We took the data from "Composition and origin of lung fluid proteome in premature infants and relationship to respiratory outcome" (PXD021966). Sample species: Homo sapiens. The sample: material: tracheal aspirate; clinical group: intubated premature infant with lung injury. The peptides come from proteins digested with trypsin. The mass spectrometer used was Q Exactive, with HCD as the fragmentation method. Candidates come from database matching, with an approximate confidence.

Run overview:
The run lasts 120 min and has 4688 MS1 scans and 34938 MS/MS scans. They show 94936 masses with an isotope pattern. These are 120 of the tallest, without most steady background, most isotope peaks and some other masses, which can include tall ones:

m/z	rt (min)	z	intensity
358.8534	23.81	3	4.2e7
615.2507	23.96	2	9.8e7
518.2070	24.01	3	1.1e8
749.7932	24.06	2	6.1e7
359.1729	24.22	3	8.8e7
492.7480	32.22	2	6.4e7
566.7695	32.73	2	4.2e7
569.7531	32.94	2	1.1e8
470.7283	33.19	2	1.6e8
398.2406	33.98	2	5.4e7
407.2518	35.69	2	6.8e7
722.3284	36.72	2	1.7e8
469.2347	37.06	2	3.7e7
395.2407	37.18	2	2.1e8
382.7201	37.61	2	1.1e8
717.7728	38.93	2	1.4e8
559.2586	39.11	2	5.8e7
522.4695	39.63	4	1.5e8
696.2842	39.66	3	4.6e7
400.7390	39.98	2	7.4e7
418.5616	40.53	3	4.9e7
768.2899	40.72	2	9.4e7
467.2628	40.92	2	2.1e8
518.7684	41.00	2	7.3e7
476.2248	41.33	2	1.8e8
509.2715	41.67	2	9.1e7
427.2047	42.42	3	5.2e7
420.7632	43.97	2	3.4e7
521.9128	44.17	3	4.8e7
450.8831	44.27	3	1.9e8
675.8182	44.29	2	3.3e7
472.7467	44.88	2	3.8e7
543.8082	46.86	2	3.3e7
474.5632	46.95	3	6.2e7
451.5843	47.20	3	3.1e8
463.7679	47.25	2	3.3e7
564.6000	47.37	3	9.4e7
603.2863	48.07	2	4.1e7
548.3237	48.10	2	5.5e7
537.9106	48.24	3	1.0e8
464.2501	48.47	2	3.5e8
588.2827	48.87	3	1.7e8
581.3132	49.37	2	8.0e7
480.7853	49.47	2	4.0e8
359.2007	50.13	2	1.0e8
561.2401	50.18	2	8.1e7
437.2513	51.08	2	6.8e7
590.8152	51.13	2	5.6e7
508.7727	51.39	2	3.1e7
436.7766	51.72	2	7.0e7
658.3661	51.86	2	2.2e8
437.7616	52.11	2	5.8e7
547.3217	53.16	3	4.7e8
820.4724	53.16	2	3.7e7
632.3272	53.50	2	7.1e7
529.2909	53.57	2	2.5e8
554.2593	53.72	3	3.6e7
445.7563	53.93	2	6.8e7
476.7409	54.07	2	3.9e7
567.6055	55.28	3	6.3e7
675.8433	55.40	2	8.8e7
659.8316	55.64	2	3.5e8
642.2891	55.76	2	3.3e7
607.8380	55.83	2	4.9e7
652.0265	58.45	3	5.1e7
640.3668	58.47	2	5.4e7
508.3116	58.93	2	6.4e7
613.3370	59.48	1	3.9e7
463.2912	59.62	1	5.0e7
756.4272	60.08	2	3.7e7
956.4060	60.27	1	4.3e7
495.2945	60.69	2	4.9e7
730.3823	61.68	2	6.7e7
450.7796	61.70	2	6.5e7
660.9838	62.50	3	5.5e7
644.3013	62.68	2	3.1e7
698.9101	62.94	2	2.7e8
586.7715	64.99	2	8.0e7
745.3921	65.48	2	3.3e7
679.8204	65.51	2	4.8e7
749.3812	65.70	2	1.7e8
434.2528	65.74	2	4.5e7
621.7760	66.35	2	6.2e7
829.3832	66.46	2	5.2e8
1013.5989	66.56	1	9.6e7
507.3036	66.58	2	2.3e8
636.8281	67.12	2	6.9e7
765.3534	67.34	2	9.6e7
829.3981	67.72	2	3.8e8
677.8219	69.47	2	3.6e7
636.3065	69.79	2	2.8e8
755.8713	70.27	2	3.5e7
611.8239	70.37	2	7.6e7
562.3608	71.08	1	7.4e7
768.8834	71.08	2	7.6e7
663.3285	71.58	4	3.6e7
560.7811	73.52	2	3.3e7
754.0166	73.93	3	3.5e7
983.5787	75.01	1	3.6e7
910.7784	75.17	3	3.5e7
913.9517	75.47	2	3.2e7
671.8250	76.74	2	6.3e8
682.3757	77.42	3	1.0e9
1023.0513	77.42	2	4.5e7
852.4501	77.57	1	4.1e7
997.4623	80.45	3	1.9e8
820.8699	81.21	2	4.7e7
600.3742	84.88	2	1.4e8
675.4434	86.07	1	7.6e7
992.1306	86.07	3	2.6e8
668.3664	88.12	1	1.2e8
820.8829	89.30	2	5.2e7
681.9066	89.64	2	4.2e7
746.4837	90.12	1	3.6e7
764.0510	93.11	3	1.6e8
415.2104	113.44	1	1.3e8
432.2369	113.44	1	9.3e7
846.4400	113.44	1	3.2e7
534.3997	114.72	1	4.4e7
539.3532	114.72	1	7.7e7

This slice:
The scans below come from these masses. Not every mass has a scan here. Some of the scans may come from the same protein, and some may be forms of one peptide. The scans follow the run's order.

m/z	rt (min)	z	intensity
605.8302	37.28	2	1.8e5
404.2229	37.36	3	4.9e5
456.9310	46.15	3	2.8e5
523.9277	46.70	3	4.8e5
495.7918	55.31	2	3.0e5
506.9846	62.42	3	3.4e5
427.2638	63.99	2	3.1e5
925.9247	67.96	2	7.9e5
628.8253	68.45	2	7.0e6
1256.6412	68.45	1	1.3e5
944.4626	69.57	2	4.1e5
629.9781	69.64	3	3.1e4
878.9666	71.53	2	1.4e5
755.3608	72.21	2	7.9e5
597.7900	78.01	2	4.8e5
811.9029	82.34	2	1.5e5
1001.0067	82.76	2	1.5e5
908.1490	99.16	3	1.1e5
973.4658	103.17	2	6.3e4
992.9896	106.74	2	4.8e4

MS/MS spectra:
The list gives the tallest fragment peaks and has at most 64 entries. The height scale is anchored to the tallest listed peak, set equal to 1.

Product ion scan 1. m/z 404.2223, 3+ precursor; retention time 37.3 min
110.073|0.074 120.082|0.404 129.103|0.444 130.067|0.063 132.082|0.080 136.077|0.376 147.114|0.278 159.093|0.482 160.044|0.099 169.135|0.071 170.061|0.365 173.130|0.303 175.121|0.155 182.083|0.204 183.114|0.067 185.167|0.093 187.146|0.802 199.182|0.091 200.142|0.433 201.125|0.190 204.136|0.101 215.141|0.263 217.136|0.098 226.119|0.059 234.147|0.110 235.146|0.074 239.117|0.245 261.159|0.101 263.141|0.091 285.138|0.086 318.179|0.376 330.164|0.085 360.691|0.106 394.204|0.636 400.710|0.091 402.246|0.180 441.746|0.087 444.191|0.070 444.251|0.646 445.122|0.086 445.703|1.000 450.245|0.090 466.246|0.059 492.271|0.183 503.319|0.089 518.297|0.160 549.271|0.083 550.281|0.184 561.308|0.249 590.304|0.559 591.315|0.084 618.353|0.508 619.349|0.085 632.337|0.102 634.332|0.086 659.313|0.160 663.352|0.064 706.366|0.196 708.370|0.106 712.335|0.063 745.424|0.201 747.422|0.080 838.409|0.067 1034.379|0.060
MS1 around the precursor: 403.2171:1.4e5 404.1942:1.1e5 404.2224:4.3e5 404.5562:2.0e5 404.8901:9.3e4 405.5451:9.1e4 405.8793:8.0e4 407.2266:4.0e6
First choice: NLTHLNLSGNK - confident, 98%
Annotation:
147.114,y1
261.159,y2
318.179,y3
518.297,y5
632.337,y6
745.424,y7
441.746,y8++
492.271,y9++
466.246,b4
129.103,y1-H2O
200.142,a2
110.073,immonium H

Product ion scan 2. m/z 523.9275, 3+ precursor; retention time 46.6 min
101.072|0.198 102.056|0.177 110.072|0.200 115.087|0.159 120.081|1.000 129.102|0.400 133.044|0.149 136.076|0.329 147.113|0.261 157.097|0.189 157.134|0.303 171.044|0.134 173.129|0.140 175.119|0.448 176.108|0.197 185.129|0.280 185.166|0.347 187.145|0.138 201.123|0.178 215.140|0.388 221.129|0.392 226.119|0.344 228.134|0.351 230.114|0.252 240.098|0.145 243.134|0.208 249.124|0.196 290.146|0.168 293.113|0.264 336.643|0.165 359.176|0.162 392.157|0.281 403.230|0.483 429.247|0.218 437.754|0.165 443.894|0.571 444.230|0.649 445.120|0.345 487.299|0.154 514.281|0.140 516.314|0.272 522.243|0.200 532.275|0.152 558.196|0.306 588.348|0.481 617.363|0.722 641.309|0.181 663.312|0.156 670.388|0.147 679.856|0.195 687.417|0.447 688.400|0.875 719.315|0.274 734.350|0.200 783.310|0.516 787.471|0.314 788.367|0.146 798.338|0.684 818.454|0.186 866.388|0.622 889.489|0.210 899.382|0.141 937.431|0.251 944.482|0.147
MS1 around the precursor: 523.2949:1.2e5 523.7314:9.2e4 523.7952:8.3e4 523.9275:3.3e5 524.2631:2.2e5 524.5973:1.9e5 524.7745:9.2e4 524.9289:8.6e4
First choice: GHEM[Oxidation]SPQVATLIDR - confident, 99%
Annotation:
175.119,y1
290.146,y2
403.230,y3
516.314,y4
617.363,y5
688.400,y6
787.471,y7
558.196,b5
783.310,b7
392.157,b7++
670.388,y6-H2O
719.315,b7-CH4SO
101.072,immonium Q
102.056,immonium E
110.072,immonium H

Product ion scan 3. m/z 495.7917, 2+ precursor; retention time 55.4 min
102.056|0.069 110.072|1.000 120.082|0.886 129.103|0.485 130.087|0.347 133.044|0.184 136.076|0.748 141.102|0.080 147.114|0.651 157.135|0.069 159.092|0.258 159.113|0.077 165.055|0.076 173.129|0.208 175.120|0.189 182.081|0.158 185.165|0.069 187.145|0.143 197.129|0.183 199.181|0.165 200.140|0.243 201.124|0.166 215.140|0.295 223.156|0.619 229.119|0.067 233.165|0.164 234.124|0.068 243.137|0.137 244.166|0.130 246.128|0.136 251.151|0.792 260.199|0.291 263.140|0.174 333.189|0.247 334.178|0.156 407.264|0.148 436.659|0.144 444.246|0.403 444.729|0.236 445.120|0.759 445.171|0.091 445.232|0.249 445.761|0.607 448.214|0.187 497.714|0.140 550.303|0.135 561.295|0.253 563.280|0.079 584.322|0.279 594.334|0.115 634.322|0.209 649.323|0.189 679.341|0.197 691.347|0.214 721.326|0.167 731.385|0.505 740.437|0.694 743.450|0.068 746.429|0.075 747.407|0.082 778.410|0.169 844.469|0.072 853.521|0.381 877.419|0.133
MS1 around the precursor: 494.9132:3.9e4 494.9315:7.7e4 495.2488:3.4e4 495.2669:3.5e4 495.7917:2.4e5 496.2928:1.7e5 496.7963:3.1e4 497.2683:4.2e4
First choice: HLGYLFLK - confident, 98%
Annotation:
147.114,y1
260.199,y2
407.264,y3
740.437,y6
853.521,y7
251.151,b2
584.322,b5
731.385,b6
844.469,b7
129.103,y1-H2O
130.087,y1-NH3
223.156,a2
334.178,LGY internal
110.072,immonium H
120.082,immonium F
136.076,immonium Y

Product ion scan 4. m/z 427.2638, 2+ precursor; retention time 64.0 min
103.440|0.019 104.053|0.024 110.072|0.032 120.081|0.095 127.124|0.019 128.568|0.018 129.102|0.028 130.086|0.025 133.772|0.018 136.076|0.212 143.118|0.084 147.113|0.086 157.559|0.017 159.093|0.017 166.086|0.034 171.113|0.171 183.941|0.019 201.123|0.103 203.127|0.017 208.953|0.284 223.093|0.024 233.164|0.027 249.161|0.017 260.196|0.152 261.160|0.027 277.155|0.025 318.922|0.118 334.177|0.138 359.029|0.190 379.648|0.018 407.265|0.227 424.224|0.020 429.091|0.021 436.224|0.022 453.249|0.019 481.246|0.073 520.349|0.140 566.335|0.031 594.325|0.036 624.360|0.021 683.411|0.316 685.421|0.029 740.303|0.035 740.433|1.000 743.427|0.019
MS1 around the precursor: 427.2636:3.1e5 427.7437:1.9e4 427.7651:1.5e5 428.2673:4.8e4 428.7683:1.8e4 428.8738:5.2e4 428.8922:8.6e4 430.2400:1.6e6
Relative to scan 3, this peptide measures about 137.06 Da lighter. The peaks in common include scan 3's y1, y2, y3 and y6. Moved by the same mass: scan 3's b6 to 594.325 (b5 here).
First choice: LGYLFLK - confident, 99%
Annotation:
147.113,y1
260.196,y2
407.265,y3
520.349,y4
683.411,y5
740.433,y6
171.113,b2
334.177,b3
594.325,b5
129.102,y1-H2O
130.086,y1-NH3
143.118,a2
566.335,a5
233.164,LF-CO internal
249.161,YL-CO internal
261.160,LF internal
277.155,YL internal
424.224,YLF internal
481.246,GYLF internal
120.081,immonium F
136.076,immonium Y

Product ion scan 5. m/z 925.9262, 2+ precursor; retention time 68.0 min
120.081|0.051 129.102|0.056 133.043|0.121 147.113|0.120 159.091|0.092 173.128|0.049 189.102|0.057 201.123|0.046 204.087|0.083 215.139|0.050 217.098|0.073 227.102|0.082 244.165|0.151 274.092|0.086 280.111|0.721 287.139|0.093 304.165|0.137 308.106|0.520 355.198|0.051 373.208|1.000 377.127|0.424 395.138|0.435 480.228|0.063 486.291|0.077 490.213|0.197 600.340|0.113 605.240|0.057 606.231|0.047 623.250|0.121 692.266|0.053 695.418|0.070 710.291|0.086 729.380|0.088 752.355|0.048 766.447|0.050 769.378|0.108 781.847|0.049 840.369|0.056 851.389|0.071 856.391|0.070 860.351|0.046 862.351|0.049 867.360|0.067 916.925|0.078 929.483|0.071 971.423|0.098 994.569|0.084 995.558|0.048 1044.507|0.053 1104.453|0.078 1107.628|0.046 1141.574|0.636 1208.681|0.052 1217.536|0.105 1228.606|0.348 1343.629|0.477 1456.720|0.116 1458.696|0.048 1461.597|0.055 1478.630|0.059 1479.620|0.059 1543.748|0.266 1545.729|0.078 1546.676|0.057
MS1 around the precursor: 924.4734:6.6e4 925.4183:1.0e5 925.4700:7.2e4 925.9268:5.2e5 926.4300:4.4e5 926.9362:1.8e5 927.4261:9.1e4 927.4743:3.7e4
First choice: C[Carbamidomethyl]FSIDSPDSLENIPEK - confident, 99%
Annotation:
147.113,y1
373.208,y3
486.291,y4
600.340,y5
729.380,y6
929.483,y8
1044.507,y9
1141.574,y10
1228.606,y11
1343.629,y12
1456.720,y13
1543.748,y14
308.106,b2
395.138,b3
623.250,b5
1478.630,b13
129.102,y1-H2O
355.198,y3-H2O
377.127,b3-H2O
490.213,b4-H2O
605.240,b5-H2O
692.266,b6-H2O
1104.453,b10-H2O
133.043,a1
280.111,a2
916.925,precursor-H2O++
173.128,SI-CO internal
201.123,SI internal
227.102,PE internal
120.081,immonium F

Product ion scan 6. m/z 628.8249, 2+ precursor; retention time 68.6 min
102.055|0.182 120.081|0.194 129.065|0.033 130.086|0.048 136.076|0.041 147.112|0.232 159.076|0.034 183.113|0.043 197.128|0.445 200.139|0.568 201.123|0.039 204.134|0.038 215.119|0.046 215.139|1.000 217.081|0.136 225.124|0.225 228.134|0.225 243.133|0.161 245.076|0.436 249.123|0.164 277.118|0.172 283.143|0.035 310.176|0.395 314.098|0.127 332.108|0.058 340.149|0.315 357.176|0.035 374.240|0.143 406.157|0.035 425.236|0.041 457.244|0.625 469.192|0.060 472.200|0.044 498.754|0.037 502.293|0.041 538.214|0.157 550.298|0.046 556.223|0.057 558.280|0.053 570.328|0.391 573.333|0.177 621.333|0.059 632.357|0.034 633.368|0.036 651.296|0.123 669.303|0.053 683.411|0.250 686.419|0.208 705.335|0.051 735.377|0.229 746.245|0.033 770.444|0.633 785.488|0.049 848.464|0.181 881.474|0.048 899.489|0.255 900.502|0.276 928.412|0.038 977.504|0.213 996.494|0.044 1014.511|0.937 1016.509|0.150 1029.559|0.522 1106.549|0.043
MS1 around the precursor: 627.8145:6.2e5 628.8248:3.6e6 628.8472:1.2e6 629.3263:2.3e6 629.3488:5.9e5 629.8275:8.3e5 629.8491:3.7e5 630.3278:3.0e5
First choice: EIDESLIFYK - confident, 99%
Annotation:
147.112,y1
310.176,y2
457.244,y3
570.328,y4
683.411,y5
770.444,y6
899.489,y7
1014.511,y8
243.133,b2
130.086,y1-NH3
881.474,y7-H2O
996.494,y8-H2O
498.754,y8-H2O++
225.124,b2-H2O
340.149,b3-H2O
469.192,b4-H2O
556.223,b5-H2O
669.303,b6-H2O
102.055,a1
215.139,a2
183.113,SL-H2O internal
201.123,SL internal
217.081,ES internal
245.076,DE internal
314.098,DES-H2O internal
332.108,DES internal
374.240,LIF internal
120.081,immonium F
136.076,immonium Y

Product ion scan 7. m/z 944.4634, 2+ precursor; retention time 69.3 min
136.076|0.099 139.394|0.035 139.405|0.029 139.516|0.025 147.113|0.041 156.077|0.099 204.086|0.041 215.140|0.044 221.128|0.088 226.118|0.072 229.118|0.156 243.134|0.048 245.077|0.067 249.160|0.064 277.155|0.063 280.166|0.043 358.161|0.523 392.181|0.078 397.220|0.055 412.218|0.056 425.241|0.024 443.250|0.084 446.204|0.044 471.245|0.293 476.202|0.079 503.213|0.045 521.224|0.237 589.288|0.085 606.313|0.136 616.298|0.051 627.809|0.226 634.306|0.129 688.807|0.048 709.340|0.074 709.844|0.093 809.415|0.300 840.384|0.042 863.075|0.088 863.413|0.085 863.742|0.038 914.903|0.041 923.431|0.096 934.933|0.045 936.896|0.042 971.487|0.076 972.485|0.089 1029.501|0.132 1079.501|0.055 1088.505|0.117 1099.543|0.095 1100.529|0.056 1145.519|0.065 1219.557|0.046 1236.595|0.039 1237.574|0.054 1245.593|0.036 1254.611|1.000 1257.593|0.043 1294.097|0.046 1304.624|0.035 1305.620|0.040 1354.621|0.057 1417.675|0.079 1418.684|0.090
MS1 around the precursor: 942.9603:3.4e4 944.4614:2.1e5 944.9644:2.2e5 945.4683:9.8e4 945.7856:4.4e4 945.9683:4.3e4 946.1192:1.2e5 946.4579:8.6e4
First choice: LDELYPQGYPESVIQH - confident, 99%
Annotation:
156.077,y1
397.220,y3
809.415,y7
972.485,y8
1029.501,y9
1254.611,y11
627.809,y11++
1417.675,y12
709.340,y12++
229.118,b2
358.161,b3
471.245,b4
634.306,b5
1079.501,b9
1236.595,y11-H2O
1237.574,y11-NH3
616.298,b5-H2O
443.250,a4
606.313,a5
215.140,EL-CO internal
226.118,PQ internal
243.134,EL internal
245.077,DE internal
249.160,LY-CO internal
277.155,LY internal
446.204,YPQG internal
521.224,DELY internal
136.076,immonium Y
709.844,y12++ isotope
1418.684,y12 isotope

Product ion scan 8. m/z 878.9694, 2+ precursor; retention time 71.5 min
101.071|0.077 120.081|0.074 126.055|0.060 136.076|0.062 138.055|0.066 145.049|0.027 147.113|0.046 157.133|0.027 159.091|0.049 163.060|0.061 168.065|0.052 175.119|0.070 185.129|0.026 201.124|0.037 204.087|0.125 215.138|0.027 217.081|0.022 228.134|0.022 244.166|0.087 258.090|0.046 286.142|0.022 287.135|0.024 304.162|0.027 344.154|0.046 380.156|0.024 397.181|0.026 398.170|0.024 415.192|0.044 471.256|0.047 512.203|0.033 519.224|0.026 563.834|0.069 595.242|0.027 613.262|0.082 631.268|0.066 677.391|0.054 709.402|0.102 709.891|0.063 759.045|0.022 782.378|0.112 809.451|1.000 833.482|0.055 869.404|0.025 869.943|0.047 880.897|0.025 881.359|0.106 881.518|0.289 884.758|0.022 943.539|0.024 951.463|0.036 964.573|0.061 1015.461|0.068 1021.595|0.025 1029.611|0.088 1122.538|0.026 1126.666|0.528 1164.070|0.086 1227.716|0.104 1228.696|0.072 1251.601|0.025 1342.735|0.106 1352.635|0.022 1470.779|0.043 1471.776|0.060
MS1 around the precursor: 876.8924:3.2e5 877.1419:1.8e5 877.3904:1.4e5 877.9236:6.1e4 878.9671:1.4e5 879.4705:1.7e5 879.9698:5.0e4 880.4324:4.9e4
First choice: TGQGADTPPVGVFIIER - confident, 99%
Annotation:
175.119,y1
304.162,y2
677.391,y5
833.482,y7
1029.611,y9
1126.666,y10
563.834,y10++
1227.716,y11
1342.735,y12
1470.779,y14
287.135,b3
344.154,b4
415.192,b5
631.268,b7
397.181,b5-H2O
398.170,b5-NH3
512.203,b6-H2O
613.262,b7-H2O
869.943,precursor-H2O++
101.071,immonium Q
120.081,immonium F
1471.776,y14 isotope

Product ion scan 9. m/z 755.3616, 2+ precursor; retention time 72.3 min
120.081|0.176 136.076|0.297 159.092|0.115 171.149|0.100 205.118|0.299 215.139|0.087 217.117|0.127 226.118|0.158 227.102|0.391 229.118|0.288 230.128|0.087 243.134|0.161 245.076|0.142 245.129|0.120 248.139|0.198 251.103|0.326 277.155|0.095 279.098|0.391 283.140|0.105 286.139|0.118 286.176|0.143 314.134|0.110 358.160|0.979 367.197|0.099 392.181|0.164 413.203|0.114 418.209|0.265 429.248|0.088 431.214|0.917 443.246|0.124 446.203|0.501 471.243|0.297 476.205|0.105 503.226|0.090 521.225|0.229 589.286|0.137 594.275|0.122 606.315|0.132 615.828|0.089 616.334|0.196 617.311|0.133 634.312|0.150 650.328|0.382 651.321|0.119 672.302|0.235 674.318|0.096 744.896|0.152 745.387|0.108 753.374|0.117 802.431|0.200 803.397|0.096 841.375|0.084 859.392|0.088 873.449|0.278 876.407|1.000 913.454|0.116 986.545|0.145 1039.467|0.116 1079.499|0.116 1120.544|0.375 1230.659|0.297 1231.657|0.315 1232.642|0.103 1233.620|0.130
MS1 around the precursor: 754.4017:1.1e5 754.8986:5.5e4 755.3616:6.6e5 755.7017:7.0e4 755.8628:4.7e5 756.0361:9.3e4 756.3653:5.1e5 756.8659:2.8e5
Against scan 7, the neutral mass is about 378.20 Da lighter. Recurring here: that scan's b2, b3, b4, b5 and b9. Moved by the same mass: scan 7's y7 to 431.214 (y4 here), y8 to 594.275 (y5 here), y11 to 876.407 (y8 here), y12 to 1039.467 (y9 here).
First choice: LDELYPQGYPESV - confident, 99%
Annotation:
205.118,y2
431.214,y4
594.275,y5
876.407,y8
1039.467,y9
229.118,b2
358.160,b3
471.243,b4
634.312,b5
1079.499,b9
413.203,y4-H2O
859.392,y8-NH3
443.246,a4
606.315,a5
283.140,PQG internal
314.134,PES internal
446.203,YPQG internal
521.225,DELY internal
672.302,PQGYPE internal
136.076,immonium Y

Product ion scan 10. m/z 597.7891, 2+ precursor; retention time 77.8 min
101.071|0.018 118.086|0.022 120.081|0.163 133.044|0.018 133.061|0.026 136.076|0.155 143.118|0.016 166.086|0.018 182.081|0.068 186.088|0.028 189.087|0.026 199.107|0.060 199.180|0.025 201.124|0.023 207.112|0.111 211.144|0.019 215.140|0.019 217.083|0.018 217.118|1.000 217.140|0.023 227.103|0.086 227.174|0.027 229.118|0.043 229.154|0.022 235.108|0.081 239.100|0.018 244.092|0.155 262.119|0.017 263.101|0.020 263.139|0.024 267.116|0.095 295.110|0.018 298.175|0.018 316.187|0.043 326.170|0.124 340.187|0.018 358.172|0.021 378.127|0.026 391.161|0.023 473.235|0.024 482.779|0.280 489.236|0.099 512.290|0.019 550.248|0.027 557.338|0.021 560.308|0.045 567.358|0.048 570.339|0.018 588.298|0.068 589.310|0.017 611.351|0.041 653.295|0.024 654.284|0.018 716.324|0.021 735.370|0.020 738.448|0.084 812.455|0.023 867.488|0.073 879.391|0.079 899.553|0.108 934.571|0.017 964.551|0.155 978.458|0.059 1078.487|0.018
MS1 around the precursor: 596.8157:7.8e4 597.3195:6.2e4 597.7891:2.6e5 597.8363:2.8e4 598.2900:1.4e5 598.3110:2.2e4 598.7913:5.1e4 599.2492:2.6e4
First choice: DQFPEVYVPT - confident, 99%
Annotation:
217.118,y2
316.187,y3
244.092,b2
391.161,b3
716.324,b6
879.391,b7
978.458,b8
199.107,y2-H2O
298.175,y3-H2O
560.308,y5-H2O
201.124,EV-CO internal
227.103,PE internal
229.118,EV internal
263.139,VY internal
326.170,PEV internal
489.236,PEVY internal
588.298,PEVYV internal
101.071,immonium Q
120.081,immonium F
136.076,immonium Y

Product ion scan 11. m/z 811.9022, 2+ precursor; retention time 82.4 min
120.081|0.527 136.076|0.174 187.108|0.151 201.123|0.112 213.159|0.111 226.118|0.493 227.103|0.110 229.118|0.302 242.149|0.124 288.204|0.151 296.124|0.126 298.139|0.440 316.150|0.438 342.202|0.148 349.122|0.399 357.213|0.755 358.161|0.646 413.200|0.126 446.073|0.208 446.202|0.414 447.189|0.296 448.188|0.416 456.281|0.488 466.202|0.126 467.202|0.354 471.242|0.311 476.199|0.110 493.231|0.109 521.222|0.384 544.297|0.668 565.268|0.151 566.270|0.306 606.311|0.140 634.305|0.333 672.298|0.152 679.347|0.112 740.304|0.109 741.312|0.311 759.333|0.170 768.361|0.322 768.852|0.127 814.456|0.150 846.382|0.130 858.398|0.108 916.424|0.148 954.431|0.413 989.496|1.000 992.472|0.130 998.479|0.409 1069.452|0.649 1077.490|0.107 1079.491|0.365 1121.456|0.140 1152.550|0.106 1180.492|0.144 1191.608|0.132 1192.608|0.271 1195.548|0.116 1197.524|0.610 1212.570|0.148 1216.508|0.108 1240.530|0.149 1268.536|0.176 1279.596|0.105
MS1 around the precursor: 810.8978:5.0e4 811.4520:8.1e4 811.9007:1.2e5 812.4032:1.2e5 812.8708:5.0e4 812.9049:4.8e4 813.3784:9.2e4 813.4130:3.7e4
Compared with scan 9, this peptide measures about 113.08 Da heavier. Shared peaks include scan 9's b2, b3, b4, b5 and b9. Moved by the same mass: scan 9's y4 to 544.297 (y5 here), y8 to 989.496 (y9 here), y9 to 1152.550 (y10 here).
First choice: LDELYPQGYPESVI - fairly confident, 85%
Annotation:
544.297,y5
989.496,y9
1152.550,y10
229.118,b2
358.161,b3
471.242,b4
634.305,b5
916.424,b8
1079.491,b9
213.159,y2-H2O
201.123,a2
606.311,a5
298.139,ESV-H2O internal
316.150,ESV internal
413.200,PESV internal
446.202,YPQG internal
447.189,GYPE internal
521.222,DELY internal
672.298,PQGYPE internal
136.076,immonium Y

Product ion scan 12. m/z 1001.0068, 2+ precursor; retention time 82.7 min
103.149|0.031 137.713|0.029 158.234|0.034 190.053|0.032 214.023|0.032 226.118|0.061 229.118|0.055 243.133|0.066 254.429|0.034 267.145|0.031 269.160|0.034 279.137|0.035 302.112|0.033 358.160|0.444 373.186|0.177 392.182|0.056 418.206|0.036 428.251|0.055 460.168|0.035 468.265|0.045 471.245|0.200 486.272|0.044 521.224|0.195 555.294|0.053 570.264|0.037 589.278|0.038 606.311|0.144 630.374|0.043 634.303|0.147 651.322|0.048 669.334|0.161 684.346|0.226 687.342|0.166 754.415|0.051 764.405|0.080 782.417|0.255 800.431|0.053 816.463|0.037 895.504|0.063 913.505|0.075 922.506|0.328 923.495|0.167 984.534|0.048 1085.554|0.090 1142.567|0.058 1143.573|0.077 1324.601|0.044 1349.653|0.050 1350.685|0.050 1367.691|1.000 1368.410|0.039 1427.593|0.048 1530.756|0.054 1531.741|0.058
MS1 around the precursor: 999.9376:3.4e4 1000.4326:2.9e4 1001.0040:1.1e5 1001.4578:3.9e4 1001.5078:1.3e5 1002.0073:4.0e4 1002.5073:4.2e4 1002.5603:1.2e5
Against scan 7, the neutral mass is about 113.09 Da heavier. Recurring here: scan 7's b2, b3, b4 and b5. Shifted by that mass, divided by the ion's charge: scan 7's y1 to 269.160 (y2 here), y7 to 922.506 (y8 here), y8 to 1085.554 (y9 here), y11 to 1367.691 (y12 here), y11++ to 684.346 (y12++ here).
First choice: LDELYPQGYPESVIQHL - confident, 99%
Annotation:
269.160,y2
922.506,y8
1085.554,y9
1367.691,y12
684.346,y12++
1530.756,y13
229.118,b2
358.160,b3
471.245,b4
634.303,b5
606.311,a5
226.118,PQ internal
243.133,EL internal
428.251,SVIQ internal
521.224,DELY internal

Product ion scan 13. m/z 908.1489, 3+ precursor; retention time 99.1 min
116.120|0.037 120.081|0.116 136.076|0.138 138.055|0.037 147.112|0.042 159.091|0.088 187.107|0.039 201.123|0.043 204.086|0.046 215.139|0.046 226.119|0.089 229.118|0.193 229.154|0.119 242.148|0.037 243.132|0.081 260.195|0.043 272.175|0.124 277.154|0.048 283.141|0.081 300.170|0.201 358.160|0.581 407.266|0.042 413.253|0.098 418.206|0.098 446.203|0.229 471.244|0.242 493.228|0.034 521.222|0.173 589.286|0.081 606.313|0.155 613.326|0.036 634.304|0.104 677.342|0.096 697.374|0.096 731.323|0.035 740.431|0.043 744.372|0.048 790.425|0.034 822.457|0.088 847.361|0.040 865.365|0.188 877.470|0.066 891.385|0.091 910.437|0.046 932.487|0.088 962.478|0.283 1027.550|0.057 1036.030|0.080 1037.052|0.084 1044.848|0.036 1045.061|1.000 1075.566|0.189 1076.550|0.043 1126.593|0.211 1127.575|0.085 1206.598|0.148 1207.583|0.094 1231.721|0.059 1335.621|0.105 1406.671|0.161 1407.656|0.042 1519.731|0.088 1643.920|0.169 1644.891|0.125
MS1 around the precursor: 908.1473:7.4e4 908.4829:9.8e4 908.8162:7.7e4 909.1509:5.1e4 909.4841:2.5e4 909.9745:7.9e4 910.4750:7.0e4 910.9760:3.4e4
Compared with scan 12, the neutral mass is about 721.43 Da heavier. Recurring here: that scan's b2, b3, b4 and b5. Shifted by that mass, divided by the ion's charge: that scan's y8 to 1643.920 (y14 here), y12++ to 1045.061 (y18++ here).
First choice: LDELYPQGYPESVIQHLGYLFLK - confident, 99%
Annotation:
147.112,y1
260.195,y2
407.266,y3
740.431,y6
1231.721,y10
1643.920,y14
822.457,y14++
932.487,y16++
1045.061,y18++
1126.593,y19++
229.118,b2
358.160,b3
471.244,b4
634.304,b5
201.123,a2
606.313,a5
187.107,SV internal
215.139,EL-CO internal
226.119,PQ internal
242.148,IQ internal
243.132,EL internal
277.154,LY internal
283.141,PQG internal
446.203,YPQG internal
521.222,DELY internal
120.081,immonium F
136.076,immonium Y

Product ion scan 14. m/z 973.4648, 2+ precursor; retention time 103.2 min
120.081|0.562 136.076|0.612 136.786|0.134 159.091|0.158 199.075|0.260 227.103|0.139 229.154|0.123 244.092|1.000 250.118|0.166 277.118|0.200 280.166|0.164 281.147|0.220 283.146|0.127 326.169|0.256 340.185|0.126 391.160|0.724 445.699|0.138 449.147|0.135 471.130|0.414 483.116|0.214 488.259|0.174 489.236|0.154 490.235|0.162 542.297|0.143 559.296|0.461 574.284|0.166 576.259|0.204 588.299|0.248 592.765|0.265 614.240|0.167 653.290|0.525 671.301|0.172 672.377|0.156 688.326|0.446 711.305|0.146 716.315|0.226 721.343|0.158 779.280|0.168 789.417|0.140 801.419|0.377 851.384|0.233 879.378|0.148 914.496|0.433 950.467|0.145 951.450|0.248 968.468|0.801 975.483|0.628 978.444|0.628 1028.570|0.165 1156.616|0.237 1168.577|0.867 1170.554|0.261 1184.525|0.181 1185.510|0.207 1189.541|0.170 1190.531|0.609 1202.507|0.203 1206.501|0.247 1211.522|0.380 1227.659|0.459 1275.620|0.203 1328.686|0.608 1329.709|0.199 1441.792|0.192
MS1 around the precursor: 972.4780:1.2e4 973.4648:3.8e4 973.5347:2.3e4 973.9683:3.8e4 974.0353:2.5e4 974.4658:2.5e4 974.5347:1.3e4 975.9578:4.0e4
Relative to scan 10, the neutral mass is about 751.35 Da heavier. Recurring here: that scan's b2, b3, b6, b7 and b8. Moved by the same mass: that scan's y2 to 968.468 (y8 here).
First choice: DQFPEVYVPTVFENYV - fairly confident, 90%
Annotation:
281.147,y2
671.301,y5
968.468,y8
244.092,b2
391.160,b3
716.315,b6
879.378,b7
978.444,b8
1275.620,b11
653.290,y5-H2O
950.467,y8-H2O
951.450,y8-NH3
688.326,a6
851.384,a7
326.169,PEV internal
489.236,PEVY internal
574.284,PTVFE internal
588.299,PEVYV internal
120.081,immonium F
136.076,immonium Y

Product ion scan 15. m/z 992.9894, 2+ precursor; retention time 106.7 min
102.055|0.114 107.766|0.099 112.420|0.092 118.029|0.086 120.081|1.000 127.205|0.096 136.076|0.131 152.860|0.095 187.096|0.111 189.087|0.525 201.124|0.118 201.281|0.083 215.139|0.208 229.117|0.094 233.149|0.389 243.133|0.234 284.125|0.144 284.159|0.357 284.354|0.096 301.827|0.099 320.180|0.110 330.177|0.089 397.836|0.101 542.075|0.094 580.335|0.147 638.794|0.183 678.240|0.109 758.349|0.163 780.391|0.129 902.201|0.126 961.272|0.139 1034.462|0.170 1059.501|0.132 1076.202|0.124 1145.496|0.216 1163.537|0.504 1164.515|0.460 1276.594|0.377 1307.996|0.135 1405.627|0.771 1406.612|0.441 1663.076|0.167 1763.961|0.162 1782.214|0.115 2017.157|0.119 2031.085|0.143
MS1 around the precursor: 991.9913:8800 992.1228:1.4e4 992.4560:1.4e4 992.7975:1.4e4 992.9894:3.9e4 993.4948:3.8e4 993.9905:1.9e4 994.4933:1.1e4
First choice: LEGLTDEFEELEFLSTI - fairly confident, 90%
Annotation:
233.149,y2
320.180,y3
580.335,y5
243.133,b2
758.349,b7
1034.462,b9
1276.594,b11
1405.627,b12
1145.496,b10-H2O
215.139,a2
102.055,immonium E
120.081,immonium F

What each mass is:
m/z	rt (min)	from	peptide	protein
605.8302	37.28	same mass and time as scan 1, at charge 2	NLTHLNLSGNK	ANP32A (or a close relative)
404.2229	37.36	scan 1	NLTHLNLSGNK	ANP32A (or a close relative)
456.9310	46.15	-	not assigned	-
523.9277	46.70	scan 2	GHEM[Oxidation]SPQVATLIDR	a variant or close relative of MSLN
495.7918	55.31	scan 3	HLGYLFLK	MSLN
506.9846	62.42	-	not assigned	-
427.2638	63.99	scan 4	LGYLFLK	MSLN
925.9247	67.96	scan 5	C[Carbamidomethyl]FSIDSPDSLENIPEK	RHOA (or a close relative)
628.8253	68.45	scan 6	EIDESLIFYK	MSLN
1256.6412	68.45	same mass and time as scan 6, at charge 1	EIDESLIFYK	MSLN
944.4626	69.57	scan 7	LDELYPQGYPESVIQH	MSLN
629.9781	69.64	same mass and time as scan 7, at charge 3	LDELYPQGYPESVIQH	MSLN
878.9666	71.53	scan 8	TGQGADTPPVGVFIIER	CDH1
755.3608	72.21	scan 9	LDELYPQGYPESV	MSLN
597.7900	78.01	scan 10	DQFPEVYVPT	RHOA (or a close relative)
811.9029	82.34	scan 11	LDELYPQGYPESVI	MSLN
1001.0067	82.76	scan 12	LDELYPQGYPESVIQHL	MSLN
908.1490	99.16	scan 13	LDELYPQGYPESVIQHLGYLFLK	MSLN
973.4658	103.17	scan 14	DQFPEVYVPTVFENYV	RHOA
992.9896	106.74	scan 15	LEGLTDEFEELEFLSTI	ANP32A

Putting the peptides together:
- Scans 1 and 15: 2 peptides of Acidic leucine-rich nuclear phosphoprotein 32 family member A (ANP32A, P39687). These scans cover residues 34-50 and 89-99 of its 249 residues. 1 of the peptides could also come from a close relative.
- Scans 2, 3, 4, 6, 7, 9, 11, 12 and 13: 9 peptides of Mesothelin (MSLN, Q13421) or of its close relatives.
- Scans 5, 10 and 14: 3 peptides of Transforming protein RhoA (RHOA, P61586). These scans cover residues 28-43 and 83-98 of its 193 residues. 2 of the peptides could also come from a close relative.